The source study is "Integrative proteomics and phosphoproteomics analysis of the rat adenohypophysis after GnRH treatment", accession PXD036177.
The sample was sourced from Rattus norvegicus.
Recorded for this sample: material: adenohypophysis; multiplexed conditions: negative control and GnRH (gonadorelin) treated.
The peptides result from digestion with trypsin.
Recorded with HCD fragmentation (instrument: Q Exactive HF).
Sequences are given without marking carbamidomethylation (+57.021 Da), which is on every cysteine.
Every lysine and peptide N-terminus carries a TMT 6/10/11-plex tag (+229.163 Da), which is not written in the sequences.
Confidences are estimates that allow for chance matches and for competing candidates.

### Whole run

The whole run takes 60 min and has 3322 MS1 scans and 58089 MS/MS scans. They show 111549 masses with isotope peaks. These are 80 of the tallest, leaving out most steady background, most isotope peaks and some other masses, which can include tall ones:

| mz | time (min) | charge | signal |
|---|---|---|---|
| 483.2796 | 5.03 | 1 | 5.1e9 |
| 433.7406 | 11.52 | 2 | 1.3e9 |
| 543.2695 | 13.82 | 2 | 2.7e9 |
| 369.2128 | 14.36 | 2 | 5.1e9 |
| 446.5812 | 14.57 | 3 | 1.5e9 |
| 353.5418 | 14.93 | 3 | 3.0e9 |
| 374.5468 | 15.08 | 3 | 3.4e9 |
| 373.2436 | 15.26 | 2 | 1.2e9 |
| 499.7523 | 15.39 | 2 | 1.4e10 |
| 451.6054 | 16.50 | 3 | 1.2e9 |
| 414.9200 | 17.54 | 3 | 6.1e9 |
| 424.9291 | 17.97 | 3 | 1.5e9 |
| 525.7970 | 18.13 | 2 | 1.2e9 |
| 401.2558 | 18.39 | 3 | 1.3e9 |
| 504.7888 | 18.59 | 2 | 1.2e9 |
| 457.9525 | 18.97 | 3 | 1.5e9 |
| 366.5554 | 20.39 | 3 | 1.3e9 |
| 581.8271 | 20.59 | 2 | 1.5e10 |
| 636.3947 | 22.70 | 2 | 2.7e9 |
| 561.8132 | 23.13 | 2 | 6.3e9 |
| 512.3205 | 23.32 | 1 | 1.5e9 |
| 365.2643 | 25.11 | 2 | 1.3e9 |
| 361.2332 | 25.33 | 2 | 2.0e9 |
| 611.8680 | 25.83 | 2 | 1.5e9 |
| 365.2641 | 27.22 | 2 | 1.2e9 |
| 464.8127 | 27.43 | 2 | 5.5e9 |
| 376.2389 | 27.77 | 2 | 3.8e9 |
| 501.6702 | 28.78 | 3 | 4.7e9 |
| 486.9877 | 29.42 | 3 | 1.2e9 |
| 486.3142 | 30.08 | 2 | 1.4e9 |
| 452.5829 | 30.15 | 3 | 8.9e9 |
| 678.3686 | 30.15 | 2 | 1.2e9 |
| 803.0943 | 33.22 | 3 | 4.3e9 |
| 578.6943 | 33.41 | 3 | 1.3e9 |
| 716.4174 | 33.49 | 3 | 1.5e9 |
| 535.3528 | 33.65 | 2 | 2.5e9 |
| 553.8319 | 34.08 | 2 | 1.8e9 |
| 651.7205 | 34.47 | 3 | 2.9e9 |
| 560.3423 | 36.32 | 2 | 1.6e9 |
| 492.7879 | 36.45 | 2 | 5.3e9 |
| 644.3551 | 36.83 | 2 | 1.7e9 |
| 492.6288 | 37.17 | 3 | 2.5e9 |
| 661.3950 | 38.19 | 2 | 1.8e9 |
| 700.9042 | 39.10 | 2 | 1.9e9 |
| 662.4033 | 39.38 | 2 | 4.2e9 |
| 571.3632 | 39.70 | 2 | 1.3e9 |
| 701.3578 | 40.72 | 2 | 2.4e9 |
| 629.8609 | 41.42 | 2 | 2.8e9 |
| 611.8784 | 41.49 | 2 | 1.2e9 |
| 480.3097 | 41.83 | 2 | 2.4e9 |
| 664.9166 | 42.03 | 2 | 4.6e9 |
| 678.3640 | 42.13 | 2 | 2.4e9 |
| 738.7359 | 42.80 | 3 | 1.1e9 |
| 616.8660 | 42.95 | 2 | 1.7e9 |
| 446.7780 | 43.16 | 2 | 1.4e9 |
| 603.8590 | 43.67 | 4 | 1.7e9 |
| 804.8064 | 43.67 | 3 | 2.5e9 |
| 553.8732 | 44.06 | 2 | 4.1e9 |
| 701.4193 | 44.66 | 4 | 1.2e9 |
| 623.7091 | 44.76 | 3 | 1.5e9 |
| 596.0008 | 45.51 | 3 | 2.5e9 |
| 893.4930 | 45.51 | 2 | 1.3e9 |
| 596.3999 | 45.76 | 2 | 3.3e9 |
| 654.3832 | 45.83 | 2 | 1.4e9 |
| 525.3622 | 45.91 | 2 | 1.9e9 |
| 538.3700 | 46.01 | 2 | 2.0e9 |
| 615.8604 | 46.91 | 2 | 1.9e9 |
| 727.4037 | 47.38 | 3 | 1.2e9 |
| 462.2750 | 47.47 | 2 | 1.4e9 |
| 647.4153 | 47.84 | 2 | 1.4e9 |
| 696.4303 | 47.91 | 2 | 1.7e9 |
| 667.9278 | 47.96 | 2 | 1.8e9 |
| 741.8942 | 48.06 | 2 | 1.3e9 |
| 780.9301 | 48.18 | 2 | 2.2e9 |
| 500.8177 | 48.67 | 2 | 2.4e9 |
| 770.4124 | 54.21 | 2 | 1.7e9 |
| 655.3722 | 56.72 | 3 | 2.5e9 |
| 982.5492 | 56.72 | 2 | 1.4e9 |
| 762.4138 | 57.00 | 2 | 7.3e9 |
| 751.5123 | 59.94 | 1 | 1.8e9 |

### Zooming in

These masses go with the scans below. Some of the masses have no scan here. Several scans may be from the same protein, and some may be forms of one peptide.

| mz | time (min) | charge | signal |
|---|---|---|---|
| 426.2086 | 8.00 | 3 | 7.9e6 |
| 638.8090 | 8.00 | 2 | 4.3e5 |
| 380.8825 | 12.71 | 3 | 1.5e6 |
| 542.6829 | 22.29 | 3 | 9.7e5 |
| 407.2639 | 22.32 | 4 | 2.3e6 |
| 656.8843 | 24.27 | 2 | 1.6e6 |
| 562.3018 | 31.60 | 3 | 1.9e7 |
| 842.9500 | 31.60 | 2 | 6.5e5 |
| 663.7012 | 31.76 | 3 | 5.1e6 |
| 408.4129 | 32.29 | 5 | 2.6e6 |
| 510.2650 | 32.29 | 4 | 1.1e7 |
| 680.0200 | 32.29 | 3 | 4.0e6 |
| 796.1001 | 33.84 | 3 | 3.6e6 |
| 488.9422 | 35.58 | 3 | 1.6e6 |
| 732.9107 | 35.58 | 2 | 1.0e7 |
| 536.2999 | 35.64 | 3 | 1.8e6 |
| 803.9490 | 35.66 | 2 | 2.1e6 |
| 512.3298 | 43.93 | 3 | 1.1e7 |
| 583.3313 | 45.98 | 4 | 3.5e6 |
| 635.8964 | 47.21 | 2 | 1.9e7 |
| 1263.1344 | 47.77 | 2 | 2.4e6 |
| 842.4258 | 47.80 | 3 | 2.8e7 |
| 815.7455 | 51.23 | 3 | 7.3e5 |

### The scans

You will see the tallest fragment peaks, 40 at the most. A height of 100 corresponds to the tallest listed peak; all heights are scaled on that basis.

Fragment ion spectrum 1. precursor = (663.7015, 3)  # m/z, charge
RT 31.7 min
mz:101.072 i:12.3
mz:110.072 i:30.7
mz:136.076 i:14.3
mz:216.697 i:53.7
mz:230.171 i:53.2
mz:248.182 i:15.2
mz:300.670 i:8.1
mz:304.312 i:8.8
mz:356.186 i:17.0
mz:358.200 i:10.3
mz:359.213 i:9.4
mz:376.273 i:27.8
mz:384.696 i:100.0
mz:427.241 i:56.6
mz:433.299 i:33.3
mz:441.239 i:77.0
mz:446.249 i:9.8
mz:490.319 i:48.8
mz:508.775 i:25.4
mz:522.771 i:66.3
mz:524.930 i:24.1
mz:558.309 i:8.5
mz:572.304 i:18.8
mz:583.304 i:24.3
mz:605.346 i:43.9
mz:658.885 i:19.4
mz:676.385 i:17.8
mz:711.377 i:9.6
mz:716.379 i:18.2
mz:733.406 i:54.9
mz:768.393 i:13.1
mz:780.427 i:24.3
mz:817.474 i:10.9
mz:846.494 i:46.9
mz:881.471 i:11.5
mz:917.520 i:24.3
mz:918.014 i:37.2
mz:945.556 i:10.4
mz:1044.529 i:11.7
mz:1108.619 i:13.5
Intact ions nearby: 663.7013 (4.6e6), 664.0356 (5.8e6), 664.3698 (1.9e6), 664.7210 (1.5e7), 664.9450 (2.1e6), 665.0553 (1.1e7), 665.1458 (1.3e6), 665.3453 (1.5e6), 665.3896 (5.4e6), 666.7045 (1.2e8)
Fragment ions: 101.072 -> immonium Q; 110.072 -> immonium H; 136.076 -> immonium Y; 230.171 -> intact tag; 356.186 -> b4²⁺; 358.200 -> y4-H2O²⁺; 376.273 -> y1; 384.696 -> b5²⁺; 441.239 -> b6²⁺; 446.249 -> b2; 490.319 -> y2; 522.771 -> b7²⁺; 572.304 -> b8²⁺; 583.304 -> b3; 605.346 -> y3; 716.379 -> y4-NH3; 733.406 -> y4; 768.393 -> b5; 846.494 -> y5; 881.471 -> b6; 945.556 -> y6; 1044.529 -> b7; 1108.619 -> y7
Proposed sequence: TN(deam)HQGIYVLQDNK
Confidence in the match: 98%
From: Trafficking protein particle complex subunit 6B (Trappc6b, D3ZES2)

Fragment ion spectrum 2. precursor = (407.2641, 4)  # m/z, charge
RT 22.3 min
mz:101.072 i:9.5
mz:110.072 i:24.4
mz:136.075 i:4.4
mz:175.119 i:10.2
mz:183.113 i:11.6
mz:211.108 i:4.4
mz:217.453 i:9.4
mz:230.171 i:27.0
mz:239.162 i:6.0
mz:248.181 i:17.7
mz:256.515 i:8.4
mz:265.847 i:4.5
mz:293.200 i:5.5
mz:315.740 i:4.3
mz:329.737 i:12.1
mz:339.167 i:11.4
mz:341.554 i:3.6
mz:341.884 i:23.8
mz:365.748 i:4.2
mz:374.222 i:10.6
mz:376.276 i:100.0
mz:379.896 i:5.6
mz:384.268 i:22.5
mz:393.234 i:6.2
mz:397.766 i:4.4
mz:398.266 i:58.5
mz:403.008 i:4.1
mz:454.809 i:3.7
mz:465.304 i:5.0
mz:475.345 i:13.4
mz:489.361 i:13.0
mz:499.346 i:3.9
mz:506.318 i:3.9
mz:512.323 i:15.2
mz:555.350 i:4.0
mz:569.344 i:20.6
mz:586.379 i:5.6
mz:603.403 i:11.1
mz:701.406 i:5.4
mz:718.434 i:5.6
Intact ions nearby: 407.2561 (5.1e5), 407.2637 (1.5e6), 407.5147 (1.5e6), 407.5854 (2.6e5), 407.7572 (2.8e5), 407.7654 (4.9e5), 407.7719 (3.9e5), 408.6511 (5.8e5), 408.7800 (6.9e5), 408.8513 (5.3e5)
Fragment ions: 110.072 -> immonium H; 230.171 -> intact tag; 265.847 -> b3³⁺; 329.737 -> b2²⁺; 341.884 -> b5³⁺; 376.276 -> y1; 379.896 -> b6³⁺; 398.266 -> b3²⁺; 403.008 -> parent-NH3⁴⁺; 454.809 -> b4²⁺; 489.361 -> y2; 512.323 -> b5²⁺; 569.344 -> b6²⁺; 586.379 -> y3-NH3; 603.403 -> y3; 701.406 -> y4-NH3; 718.434 -> y4
Proposed sequence: KAHLDNLK
Confidence in the match: 99%
From: phosphatidate phosphatase (Lpin1, A6HAS6)

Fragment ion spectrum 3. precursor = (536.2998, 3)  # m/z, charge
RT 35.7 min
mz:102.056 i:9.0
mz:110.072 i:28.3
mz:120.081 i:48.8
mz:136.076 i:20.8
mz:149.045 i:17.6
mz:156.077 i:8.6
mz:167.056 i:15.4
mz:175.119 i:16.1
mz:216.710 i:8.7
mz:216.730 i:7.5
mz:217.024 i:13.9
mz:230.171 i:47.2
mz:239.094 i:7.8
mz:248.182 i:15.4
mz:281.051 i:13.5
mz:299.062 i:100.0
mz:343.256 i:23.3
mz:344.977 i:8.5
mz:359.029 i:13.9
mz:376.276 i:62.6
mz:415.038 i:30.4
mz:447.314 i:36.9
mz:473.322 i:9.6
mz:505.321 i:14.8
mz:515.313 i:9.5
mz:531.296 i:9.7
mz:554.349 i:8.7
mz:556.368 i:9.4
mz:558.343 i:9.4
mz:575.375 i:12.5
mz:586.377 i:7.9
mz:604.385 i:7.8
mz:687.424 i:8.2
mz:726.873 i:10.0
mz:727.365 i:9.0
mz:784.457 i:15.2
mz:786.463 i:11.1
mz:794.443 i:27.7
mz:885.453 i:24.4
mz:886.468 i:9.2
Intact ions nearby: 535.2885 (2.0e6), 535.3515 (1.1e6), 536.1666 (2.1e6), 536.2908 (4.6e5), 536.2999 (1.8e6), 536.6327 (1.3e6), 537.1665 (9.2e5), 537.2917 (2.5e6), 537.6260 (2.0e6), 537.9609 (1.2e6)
Fragment ions: 102.056 -> immonium E; 120.081 -> immonium F; 230.171 -> intact tag; 343.256 -> b1; 376.276 -> y1; 447.314 -> y2; 554.349 -> b3; 558.343 -> y3-NH3; 575.375 -> y3; 885.453 -> b6
Proposed sequence: LPNSEDFQAK
Confidence in the match: 99%
From: Similar to UV radiation resistance associated, isoform CRA_d (Uvrag, A6I6F4)

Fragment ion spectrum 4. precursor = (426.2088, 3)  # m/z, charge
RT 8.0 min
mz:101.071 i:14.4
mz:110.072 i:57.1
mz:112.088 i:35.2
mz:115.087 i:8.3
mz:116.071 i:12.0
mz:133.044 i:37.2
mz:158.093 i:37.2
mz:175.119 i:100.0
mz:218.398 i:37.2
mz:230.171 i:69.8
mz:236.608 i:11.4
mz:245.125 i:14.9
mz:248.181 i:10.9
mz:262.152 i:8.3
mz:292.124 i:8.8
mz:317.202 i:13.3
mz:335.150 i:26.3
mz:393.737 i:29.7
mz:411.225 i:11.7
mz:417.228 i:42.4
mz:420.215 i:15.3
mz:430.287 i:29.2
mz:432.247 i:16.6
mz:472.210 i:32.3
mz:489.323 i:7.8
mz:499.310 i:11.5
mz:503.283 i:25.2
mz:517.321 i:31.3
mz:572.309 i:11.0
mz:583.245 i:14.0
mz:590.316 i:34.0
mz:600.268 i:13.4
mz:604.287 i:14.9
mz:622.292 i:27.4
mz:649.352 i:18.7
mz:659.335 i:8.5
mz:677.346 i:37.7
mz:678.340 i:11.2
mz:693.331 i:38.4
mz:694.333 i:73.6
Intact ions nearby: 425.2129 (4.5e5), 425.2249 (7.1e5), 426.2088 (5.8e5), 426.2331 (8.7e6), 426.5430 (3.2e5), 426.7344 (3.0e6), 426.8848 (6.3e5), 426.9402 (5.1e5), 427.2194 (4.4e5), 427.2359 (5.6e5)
Fragment ions: 101.071 -> immonium Q; 110.072 -> immonium H; 112.088 -> immonium R-NH3; 133.044 -> immonium C(cam); 158.093 -> y1-NH3; 175.119 -> y1; 230.171 -> intact tag; 236.608 -> y3²⁺; 292.124 -> y4-NH3²⁺; 317.202 -> b1; 335.150 -> y2; 430.287 -> b2; 472.210 -> y3; 489.323 -> a3; 499.310 -> b3-H2O; 517.321 -> b3; 583.245 -> y4-NH3; 600.268 -> y4; 649.352 -> a4; 659.335 -> b4-H2O; 677.346 -> b4
Proposed sequence: SLSCQHCR
Confidence in the match: 99%
From: TNF receptor-associated factor (Traf2, B5DFH7)

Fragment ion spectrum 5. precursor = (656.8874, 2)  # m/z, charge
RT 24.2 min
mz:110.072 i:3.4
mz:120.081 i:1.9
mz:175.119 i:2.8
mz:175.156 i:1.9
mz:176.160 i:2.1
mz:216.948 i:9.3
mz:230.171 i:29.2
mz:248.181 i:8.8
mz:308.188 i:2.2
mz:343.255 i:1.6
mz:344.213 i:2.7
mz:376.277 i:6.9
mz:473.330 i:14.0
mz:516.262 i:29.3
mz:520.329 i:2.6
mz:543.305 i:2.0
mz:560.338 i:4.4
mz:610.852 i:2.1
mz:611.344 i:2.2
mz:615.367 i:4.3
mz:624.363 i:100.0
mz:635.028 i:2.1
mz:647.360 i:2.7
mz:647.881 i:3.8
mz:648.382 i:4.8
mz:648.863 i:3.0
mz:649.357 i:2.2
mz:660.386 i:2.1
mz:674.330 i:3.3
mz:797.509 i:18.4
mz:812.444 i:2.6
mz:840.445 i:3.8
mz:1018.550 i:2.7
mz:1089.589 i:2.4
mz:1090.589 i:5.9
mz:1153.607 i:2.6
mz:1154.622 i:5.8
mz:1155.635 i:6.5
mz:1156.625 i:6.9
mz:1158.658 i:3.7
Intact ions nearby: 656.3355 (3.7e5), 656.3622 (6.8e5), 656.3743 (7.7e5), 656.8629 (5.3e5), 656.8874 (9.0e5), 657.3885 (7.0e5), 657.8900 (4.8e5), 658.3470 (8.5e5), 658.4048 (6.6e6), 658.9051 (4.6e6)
Fragment ions: 230.171 -> intact tag; 344.213 -> b1; 376.277 -> y1; 473.330 -> y2; 516.262 -> b3; 647.881 -> parent-H2O²⁺; 648.382 -> parent-H2O²⁺ 13C; 797.509 -> y6; 812.444 -> a7; 840.445 -> b7
Proposed sequence: NGDPGGLPK
Confidence in the match: 98%
From: phosphatidate phosphatase (Lpin1, A6HAS6)

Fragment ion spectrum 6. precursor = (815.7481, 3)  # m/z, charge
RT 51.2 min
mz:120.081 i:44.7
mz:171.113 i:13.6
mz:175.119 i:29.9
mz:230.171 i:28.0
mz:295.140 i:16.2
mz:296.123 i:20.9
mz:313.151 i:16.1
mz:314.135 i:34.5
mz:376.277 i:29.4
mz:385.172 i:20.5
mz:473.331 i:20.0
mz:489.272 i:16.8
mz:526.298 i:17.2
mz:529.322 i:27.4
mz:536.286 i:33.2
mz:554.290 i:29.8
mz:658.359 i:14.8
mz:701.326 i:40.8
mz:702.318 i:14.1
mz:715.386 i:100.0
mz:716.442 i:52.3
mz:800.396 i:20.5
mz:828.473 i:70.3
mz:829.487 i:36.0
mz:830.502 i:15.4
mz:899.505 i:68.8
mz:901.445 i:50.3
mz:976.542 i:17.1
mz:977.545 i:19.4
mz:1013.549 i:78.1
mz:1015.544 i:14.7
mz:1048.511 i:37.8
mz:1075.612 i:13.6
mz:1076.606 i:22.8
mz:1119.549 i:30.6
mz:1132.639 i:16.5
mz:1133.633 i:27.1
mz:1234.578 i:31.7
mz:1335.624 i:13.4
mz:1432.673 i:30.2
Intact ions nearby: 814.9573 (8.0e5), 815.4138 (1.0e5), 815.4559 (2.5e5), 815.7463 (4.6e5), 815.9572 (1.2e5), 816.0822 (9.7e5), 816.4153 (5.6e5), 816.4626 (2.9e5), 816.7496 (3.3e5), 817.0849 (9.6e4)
Fragment ions: 120.081 -> immonium F; 171.113 -> GL internal; 175.119 -> y1; 230.171 -> intact tag; 295.140 -> NPT-H2O internal; 296.123 -> PTD-H2O internal; 313.151 -> NPT internal; 314.135 -> PTD internal; 385.172 -> PTDA internal; 529.322 -> b3; 658.359 -> b4; 701.326 -> y5; 715.386 -> b5; 800.396 -> y6; 828.473 -> b6; 899.505 -> b7; 901.445 -> y7; 1013.549 -> b8; 1048.511 -> y8; 1119.549 -> y9; 1234.578 -> y10; 1335.624 -> y11; 1432.673 -> y12
Proposed sequence: ALDEGLANPTDAFTVFYSER
Confidence in the match: 99%
From: Aminoacylase-1A (Acy1a, Q6AYS7) (or a close relative)

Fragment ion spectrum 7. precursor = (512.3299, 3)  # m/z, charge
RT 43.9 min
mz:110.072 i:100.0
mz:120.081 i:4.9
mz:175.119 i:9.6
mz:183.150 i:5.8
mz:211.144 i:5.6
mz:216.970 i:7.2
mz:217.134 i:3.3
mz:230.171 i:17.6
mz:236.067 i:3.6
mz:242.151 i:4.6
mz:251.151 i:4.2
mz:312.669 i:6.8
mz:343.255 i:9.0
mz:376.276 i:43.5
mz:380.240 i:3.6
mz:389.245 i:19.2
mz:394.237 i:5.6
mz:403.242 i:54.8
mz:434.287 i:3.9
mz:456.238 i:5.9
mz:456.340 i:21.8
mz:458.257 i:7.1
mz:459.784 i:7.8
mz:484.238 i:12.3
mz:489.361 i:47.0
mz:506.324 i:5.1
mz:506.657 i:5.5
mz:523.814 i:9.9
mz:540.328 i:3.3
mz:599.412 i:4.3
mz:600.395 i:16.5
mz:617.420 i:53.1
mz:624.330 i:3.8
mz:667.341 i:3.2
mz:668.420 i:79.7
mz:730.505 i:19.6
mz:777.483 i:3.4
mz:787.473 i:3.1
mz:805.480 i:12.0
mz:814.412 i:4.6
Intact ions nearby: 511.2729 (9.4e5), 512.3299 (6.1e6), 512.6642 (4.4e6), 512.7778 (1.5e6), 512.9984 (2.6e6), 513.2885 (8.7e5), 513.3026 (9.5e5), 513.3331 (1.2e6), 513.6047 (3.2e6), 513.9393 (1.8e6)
Fragment ions: 110.072 -> immonium H; 183.150 -> LP-CO internal; 211.144 -> LP internal; 230.171 -> intact tag; 242.151 -> LQ internal; 251.151 -> HL internal; 343.255 -> b1; 376.276 -> y1; 394.237 -> b5-H2O²⁺; 403.242 -> b5²⁺; 434.287 -> y5²⁺; 456.340 -> b2; 459.784 -> b6²⁺; 489.361 -> y2; 506.324 -> parent-H2O³⁺; 506.657 -> parent-NH3³⁺; 523.814 -> b7²⁺; 540.328 -> y7²⁺; 599.412 -> y3-H2O; 600.395 -> y3-NH3; 617.420 -> y3; 668.420 -> b4; 730.505 -> y4; 777.483 -> a5; 787.473 -> b5-H2O; 805.480 -> b5
Proposed sequence: LLPDHLQLK
Confidence in the match: 99%
From: Homocysteine-responsive endoplasmic reticulum-resident ubiquitin-like domain member 2 protein (Herpud2, Q66HH4)

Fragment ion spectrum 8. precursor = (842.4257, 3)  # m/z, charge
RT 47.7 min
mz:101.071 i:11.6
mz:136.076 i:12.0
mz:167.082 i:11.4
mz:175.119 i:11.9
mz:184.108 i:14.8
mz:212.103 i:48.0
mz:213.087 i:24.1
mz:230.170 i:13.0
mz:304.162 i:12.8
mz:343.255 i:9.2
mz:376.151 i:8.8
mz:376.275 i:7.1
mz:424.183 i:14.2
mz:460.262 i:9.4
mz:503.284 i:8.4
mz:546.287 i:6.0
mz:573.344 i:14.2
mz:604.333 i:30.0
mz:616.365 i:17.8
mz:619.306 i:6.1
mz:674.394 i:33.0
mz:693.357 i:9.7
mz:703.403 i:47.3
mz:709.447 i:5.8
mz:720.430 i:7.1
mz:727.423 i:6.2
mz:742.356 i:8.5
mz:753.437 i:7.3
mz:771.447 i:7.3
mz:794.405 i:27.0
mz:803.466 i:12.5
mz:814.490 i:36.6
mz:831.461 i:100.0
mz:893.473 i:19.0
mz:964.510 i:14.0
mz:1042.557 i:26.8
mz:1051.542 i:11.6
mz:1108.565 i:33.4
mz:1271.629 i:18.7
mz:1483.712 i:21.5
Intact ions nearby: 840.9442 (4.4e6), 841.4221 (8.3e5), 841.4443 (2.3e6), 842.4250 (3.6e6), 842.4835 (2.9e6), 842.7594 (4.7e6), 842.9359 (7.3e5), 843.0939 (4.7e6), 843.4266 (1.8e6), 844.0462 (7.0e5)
Fragment ions: 101.071 -> immonium Q; 136.076 -> immonium Y; 175.119 -> y1; 184.108 -> PN-CO internal; 212.103 -> PN internal; 213.087 -> PD internal; 230.170 -> intact tag; 304.162 -> y2; 343.255 -> b1; 376.151 -> PDY internal; 424.183 -> PNPD internal; 503.284 -> b2; 546.287 -> y4; 604.333 -> b3; 693.357 -> y5; 703.403 -> b4; 742.356 -> y13²⁺; 794.405 -> y6; 803.466 -> a5; 831.461 -> b5; 893.473 -> y7; 964.510 -> y8; 1042.557 -> b7; 1051.542 -> y9; 1108.565 -> y10; 1271.629 -> y11; 1483.712 -> y13
Proposed sequence: ICTVQPNPDYGSAVTFLEER
Confidence in the match: 99%
From: Aminoacylase-1A (Acy1a, Q6AYS7)

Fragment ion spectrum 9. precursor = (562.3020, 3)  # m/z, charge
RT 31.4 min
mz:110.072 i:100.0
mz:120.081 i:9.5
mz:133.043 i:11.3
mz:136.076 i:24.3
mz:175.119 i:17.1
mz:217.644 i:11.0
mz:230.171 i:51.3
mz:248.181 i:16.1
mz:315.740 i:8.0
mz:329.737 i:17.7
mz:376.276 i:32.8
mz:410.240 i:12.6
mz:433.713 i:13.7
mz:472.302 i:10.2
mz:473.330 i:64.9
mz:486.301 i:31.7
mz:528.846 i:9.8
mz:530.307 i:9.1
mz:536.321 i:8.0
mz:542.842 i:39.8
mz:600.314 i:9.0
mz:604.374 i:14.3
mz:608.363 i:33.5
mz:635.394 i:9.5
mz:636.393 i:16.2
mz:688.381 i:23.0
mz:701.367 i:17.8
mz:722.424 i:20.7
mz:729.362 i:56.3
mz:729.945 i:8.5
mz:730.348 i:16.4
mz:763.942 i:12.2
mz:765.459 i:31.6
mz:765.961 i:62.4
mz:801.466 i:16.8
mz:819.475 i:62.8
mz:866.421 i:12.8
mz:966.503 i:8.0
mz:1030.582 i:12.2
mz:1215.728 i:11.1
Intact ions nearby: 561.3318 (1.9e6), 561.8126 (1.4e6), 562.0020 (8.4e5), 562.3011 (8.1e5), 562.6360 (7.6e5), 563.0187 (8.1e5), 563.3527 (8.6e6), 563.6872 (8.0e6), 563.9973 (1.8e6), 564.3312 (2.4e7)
Fragment ions: 110.072 -> immonium H; 120.081 -> immonium F; 175.119 -> y1; 230.171 -> intact tag; 410.240 -> y7²⁺; 433.713 -> b6²⁺; 536.321 -> y4; 600.314 -> b4; 635.394 -> y5; 701.367 -> a5; 722.424 -> y6; 729.362 -> b5; 801.466 -> y7-H2O; 819.475 -> y7; 866.421 -> b6
Proposed sequence: GPESEHPSVTLFR
Confidence in the match: 99%
From: Aminoacylase-1A (Acy1a, Q6AYS7)

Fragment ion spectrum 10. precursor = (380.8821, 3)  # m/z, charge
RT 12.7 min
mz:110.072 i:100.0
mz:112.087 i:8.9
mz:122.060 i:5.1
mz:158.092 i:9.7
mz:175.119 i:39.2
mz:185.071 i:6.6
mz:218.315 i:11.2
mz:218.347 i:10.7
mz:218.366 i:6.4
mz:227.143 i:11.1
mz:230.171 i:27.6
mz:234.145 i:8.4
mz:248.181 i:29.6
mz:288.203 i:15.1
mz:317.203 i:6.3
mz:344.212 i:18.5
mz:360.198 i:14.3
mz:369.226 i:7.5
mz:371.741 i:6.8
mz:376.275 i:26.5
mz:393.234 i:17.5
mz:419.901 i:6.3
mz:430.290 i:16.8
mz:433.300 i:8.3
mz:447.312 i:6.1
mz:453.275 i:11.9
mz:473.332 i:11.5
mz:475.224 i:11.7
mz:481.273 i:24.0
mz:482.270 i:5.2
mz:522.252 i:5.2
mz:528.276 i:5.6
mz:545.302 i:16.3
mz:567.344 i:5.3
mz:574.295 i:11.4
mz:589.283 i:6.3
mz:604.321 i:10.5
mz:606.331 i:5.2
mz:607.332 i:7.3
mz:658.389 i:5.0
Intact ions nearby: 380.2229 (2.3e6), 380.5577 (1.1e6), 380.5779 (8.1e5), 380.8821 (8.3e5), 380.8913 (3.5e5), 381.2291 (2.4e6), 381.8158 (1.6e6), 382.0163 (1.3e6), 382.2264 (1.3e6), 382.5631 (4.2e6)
Fragment ions: 110.072 -> immonium H; 112.087 -> immonium R-NH3; 158.092 -> y1-NH3; 175.119 -> y1; 230.171 -> intact tag; 317.203 -> b1; 360.198 -> y3; 430.290 -> b2; 475.224 -> y4; 567.344 -> b3; 574.295 -> y5
Proposed sequence: SIHVDGQR
Confidence in the match: 80%
From: AE binding protein 2 (Aebp2, A0A8I6A054), if the peptide is right

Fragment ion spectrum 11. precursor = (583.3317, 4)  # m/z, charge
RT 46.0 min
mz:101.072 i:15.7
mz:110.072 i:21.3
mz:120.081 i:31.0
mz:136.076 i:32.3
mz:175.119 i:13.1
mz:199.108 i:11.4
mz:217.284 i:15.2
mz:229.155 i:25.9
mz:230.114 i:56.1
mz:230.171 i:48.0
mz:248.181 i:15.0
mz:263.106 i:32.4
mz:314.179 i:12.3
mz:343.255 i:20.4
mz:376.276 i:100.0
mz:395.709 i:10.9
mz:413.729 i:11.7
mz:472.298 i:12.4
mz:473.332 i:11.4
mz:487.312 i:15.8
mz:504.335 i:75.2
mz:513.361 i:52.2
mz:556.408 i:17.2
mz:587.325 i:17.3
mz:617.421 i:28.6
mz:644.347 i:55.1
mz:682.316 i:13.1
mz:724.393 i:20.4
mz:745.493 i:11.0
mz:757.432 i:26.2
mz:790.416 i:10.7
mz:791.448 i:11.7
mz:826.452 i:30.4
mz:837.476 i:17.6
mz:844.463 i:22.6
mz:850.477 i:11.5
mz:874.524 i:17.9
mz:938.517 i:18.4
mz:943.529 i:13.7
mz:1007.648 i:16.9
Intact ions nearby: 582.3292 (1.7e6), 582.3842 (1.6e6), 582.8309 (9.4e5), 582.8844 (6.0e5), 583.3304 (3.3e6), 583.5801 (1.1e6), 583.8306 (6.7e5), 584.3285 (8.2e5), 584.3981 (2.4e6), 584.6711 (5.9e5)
Fragment ions: 101.072 -> immonium Q; 230.114 -> QT internal; 230.171 -> intact tag; 376.276 -> y1; 472.298 -> b2; 487.312 -> y2-NH3; 504.335 -> y2; 587.325 -> b3; 617.421 -> y3; 644.347 -> b4; 757.432 -> b5; 826.452 -> b6-H2O; 844.463 -> b6; 874.524 -> y5; 943.529 -> b7
Proposed sequence: EIN(deam)GISVANQTVEQLQK
Confidence in the match: 98%
From: Peripheral plasma membrane protein CASK (Cask, Q62915)

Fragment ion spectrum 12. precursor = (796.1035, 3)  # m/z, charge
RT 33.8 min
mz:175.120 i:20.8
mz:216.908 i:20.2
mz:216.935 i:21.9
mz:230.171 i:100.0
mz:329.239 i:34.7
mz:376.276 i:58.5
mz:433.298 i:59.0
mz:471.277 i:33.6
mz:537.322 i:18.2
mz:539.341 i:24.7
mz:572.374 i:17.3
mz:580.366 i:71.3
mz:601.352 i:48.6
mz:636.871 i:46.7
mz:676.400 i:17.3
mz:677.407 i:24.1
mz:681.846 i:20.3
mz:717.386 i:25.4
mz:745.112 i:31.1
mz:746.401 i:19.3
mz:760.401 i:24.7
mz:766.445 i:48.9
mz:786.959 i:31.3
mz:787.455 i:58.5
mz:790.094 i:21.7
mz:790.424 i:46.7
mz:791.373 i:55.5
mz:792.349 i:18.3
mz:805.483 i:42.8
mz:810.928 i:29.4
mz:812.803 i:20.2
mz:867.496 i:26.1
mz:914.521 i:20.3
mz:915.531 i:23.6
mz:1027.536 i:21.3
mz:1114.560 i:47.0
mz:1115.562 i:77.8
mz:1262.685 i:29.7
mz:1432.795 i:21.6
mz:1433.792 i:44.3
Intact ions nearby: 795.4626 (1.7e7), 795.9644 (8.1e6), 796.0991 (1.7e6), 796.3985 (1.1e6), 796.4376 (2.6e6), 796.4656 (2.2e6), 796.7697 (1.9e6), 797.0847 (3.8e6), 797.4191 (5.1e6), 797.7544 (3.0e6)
Fragment ions: 230.171 -> intact tag; 376.276 -> y1; 433.298 -> y2; 537.322 -> b5²⁺; 580.366 -> y3; 601.352 -> b6²⁺; 636.871 -> b7²⁺; 760.401 -> b9²⁺; 766.445 -> y4; 790.094 -> parent-H2O³⁺; 790.424 -> parent-NH3³⁺; 810.928 -> b10²⁺; 867.496 -> y5; 1027.536 -> y6; 1114.560 -> y7
Proposed sequence: TKQEQQASCTWFGK
Confidence in the match: 99%
From: Peripheral plasma membrane protein CASK (Cask, Q62915)

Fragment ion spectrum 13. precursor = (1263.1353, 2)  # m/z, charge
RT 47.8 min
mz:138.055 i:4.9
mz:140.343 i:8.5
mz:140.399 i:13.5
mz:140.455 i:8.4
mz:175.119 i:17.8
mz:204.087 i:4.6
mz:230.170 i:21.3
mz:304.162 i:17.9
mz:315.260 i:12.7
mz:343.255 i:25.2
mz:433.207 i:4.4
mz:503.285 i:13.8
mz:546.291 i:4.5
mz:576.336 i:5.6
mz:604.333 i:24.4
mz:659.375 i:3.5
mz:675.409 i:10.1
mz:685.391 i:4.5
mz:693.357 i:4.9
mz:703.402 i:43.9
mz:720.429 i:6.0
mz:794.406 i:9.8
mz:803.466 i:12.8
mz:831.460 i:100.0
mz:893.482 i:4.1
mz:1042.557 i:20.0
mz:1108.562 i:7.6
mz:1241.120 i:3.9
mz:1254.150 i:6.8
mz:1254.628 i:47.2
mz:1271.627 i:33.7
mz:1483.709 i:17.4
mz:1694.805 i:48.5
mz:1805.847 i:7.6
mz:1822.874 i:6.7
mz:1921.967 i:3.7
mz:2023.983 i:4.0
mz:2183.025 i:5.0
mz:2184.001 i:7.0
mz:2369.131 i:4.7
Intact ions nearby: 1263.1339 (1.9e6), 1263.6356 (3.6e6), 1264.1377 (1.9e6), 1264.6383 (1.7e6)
The same neutral mass as scan 8, in a different charge state and at about the same time. Shared peaks include that scan's y2, y4, y5, y6, y7, y10, y11 and y13.
Fragment ions: 175.119 -> y1; 230.170 -> intact tag; 304.162 -> y2; 315.260 -> a1; 343.255 -> b1; 433.207 -> y3; 503.285 -> b2; 546.291 -> y4; 576.336 -> a3; 604.333 -> b3; 675.409 -> a4; 685.391 -> b4-H2O; 693.357 -> y5; 703.402 -> b4; 794.406 -> y6; 803.466 -> a5; 831.460 -> b5; 893.482 -> y7; 1042.557 -> b7; 1108.562 -> y10; 1254.628 -> b9; 1271.627 -> y11; 1483.709 -> y13; 1694.805 -> y15; 1805.847 -> y16-NH3; 1822.874 -> y16; 2183.025 -> y19
Proposed sequence: ICTVQPNPDYGSAVTFLEER
Confidence in the match: 99%
From: Aminoacylase-1A (Acy1a, Q6AYS7)

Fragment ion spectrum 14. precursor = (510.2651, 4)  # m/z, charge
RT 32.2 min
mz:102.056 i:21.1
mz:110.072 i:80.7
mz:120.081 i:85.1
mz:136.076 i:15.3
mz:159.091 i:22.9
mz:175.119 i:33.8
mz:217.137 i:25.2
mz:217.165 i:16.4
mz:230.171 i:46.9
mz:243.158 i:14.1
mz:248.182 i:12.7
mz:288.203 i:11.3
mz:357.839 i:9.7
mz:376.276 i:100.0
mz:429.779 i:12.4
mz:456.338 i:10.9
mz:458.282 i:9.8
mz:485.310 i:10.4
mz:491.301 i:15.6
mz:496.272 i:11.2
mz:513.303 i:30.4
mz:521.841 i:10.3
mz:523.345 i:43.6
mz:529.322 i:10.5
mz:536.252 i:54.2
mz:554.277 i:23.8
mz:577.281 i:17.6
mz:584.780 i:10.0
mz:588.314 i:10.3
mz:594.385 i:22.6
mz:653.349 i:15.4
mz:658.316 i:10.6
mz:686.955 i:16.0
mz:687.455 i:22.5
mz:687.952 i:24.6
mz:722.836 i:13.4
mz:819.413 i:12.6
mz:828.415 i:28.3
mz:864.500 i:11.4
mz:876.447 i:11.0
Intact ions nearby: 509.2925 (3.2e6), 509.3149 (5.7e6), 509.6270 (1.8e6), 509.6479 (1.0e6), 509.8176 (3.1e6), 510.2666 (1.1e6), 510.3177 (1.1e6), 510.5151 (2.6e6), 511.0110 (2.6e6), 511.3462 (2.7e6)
Fragment ions: 102.056 -> immonium E; 110.072 -> immonium H; 120.081 -> immonium F; 159.091 -> immonium W; 230.171 -> intact tag; 357.839 -> b6³⁺; 376.276 -> y1; 496.272 -> b2; 523.345 -> y2; 536.252 -> b6²⁺; 584.780 -> b7²⁺; 594.385 -> y3; 658.316 -> b8²⁺; 722.836 -> b9²⁺; 819.413 -> b4
Proposed sequence: EHWHHDPFEAFK
Confidence in the match: 99%
From: Aminoacylase-1A (Acy1a, Q6AYS7)

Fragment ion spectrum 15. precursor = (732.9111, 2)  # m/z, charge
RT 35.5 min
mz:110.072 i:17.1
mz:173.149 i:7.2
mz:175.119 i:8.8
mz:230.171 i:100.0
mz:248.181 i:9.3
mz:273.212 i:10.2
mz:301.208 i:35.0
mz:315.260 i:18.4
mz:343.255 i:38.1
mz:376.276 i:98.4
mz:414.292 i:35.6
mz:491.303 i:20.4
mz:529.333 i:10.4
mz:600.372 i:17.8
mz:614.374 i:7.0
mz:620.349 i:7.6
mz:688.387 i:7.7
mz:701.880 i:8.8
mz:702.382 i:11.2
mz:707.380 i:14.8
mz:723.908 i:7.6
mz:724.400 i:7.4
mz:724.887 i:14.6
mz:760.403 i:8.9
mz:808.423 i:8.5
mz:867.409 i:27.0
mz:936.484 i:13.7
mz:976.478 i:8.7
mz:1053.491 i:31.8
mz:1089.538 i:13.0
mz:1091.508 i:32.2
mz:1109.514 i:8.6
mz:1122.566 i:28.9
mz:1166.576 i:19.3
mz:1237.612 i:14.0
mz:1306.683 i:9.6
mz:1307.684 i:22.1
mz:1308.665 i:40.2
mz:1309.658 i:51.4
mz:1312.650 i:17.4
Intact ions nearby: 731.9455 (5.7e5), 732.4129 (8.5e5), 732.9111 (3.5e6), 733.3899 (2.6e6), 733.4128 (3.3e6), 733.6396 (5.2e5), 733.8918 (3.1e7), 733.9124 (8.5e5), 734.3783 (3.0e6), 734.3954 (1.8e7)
Fragment ions: 230.171 -> intact tag; 315.260 -> a1; 343.255 -> b1; 376.276 -> y1; 491.303 -> y2; 529.333 -> b2; 620.349 -> y3; 723.908 -> parent-H2O²⁺; 724.400 -> parent-NH3²⁺; 808.423 -> y5; 936.484 -> y7; 1089.538 -> b8; 1122.566 -> y8
Proposed sequence: IWGASTEDK
Confidence in the match: 98%
From: mRNA (2'-O-methyladenosine-N(6)-)-methyltransferase (Pcif1, A6JXC6)
Probably co-isolated: ALWCSEDK/2 at m/z 733.89, with 414.292 -> b2; 600.372 -> b3; 707.380 -> y4; 760.403 -> b4; 867.409 -> y5; 976.478 -> b6; 1053.491 -> y6; 1091.508 -> b7; 1166.576 -> y7

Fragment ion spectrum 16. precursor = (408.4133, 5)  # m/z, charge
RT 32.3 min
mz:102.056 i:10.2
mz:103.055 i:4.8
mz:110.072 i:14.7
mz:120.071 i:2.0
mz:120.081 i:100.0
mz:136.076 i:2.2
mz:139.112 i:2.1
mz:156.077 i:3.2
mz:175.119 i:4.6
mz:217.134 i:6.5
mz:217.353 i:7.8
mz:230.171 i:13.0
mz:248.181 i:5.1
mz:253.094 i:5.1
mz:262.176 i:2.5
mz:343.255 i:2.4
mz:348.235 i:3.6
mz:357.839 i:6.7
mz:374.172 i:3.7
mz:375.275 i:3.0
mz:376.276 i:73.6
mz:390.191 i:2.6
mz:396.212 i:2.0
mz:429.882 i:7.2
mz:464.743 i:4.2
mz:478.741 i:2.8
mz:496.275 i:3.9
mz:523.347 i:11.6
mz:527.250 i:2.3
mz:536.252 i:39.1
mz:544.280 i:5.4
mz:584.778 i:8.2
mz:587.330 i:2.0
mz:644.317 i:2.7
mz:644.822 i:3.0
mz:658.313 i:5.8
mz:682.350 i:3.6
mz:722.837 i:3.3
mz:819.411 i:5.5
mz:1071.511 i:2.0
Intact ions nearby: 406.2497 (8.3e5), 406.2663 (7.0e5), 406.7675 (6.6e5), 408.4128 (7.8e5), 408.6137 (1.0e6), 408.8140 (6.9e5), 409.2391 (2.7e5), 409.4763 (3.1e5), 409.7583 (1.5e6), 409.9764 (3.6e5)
Same neutral mass as scan 14, at another charge and at about the same time. Recurring here: that scan's b4, b6²⁺, b6³⁺, b7²⁺, b8²⁺, b9²⁺, y1 and y2.
Fragment ions: 102.056 -> immonium E; 110.072 -> immonium H; 120.081 -> immonium F; 230.171 -> intact tag; 253.094 -> HD internal; 262.176 -> y2²⁺; 357.839 -> b6³⁺; 374.172 -> PFE internal; 376.276 -> y1; 390.191 -> b7³⁺; 478.741 -> b5²⁺; 496.275 -> b2; 523.347 -> y2; 527.250 -> b6-H2O²⁺; 536.252 -> b6²⁺; 584.778 -> b7²⁺; 658.313 -> b8²⁺; 682.350 -> b3; 722.837 -> b9²⁺; 819.411 -> b4; 1071.511 -> b6
Proposed sequence: EHWHHDPFEAFK
Confidence in the match: 99%
From: Aminoacylase-1A (Acy1a, Q6AYS7)

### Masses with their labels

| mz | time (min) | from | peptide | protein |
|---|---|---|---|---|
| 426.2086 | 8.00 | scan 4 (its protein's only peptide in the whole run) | SLSCQHCR | Traf2 (rests on one peptide) |
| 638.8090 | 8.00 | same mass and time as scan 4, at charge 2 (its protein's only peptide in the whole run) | SLSCQHCR | Traf2 (rests on one peptide) |
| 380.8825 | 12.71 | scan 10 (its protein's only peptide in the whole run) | SIHVDGQR (uncertain) | Aebp2, if the peptide is right (rests on one peptide) |
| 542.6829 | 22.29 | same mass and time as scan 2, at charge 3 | KAHLDNLK | Lpin1 |
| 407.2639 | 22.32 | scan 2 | KAHLDNLK | Lpin1 |
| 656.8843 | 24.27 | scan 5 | NGDPGGLPK | Lpin1 |
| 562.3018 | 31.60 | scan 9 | GPESEHPSVTLFR | Acy1a |
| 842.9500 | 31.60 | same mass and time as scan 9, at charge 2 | GPESEHPSVTLFR | Acy1a |
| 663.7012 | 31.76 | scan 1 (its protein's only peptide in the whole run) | TN(deam)HQGIYVLQDNK | Trappc6b (rests on one peptide) |
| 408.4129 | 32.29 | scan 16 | EHWHHDPFEAFK | Acy1a |
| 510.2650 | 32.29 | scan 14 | EHWHHDPFEAFK | Acy1a |
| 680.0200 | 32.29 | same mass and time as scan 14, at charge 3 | EHWHHDPFEAFK | Acy1a |
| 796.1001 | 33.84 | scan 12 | TKQEQQASCTWFGK | Cask |
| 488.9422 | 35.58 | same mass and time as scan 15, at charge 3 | IWGASTEDK | Pcif1 |
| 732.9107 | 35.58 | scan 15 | IWGASTEDK | Pcif1 |
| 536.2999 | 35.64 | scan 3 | LPNSEDFQAK | Uvrag |
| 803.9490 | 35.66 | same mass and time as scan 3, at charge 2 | LPNSEDFQAK | Uvrag |
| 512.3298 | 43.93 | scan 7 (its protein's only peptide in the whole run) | LLPDHLQLK | Herpud2 (rests on one peptide) |
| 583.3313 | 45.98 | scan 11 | EIN(deam)GISVANQTVEQLQK | Cask |
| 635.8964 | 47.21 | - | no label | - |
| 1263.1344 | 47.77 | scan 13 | ICTVQPNPDYGSAVTFLEER | Acy1a |
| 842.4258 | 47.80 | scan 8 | ICTVQPNPDYGSAVTFLEER | Acy1a |
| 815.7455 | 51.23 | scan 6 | ALDEGLANPTDAFTVFYSER | Acy1a (or a close relative) |

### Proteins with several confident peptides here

- Scans 2 and 5: 2 peptides of phosphatidate phosphatase (Lpin1, A6HAS6). These scans cover residues 210-217 and 500-508 of its 973 residues.
- Scans 6, 8, 9, 13, 14 and 16: 4 peptides of Aminoacylase-1A (Acy1a, Q6AYS7). These scans cover residues 5-17, 22-41, 89-100 and 172-191 of its 408 residues. 1 of the peptides could also come from a close relative.
- Scans 11 and 12: 2 peptides of Peripheral plasma membrane protein CASK (Cask, Q62915). These scans cover residues 538-554 and 678-691 of its 909 residues.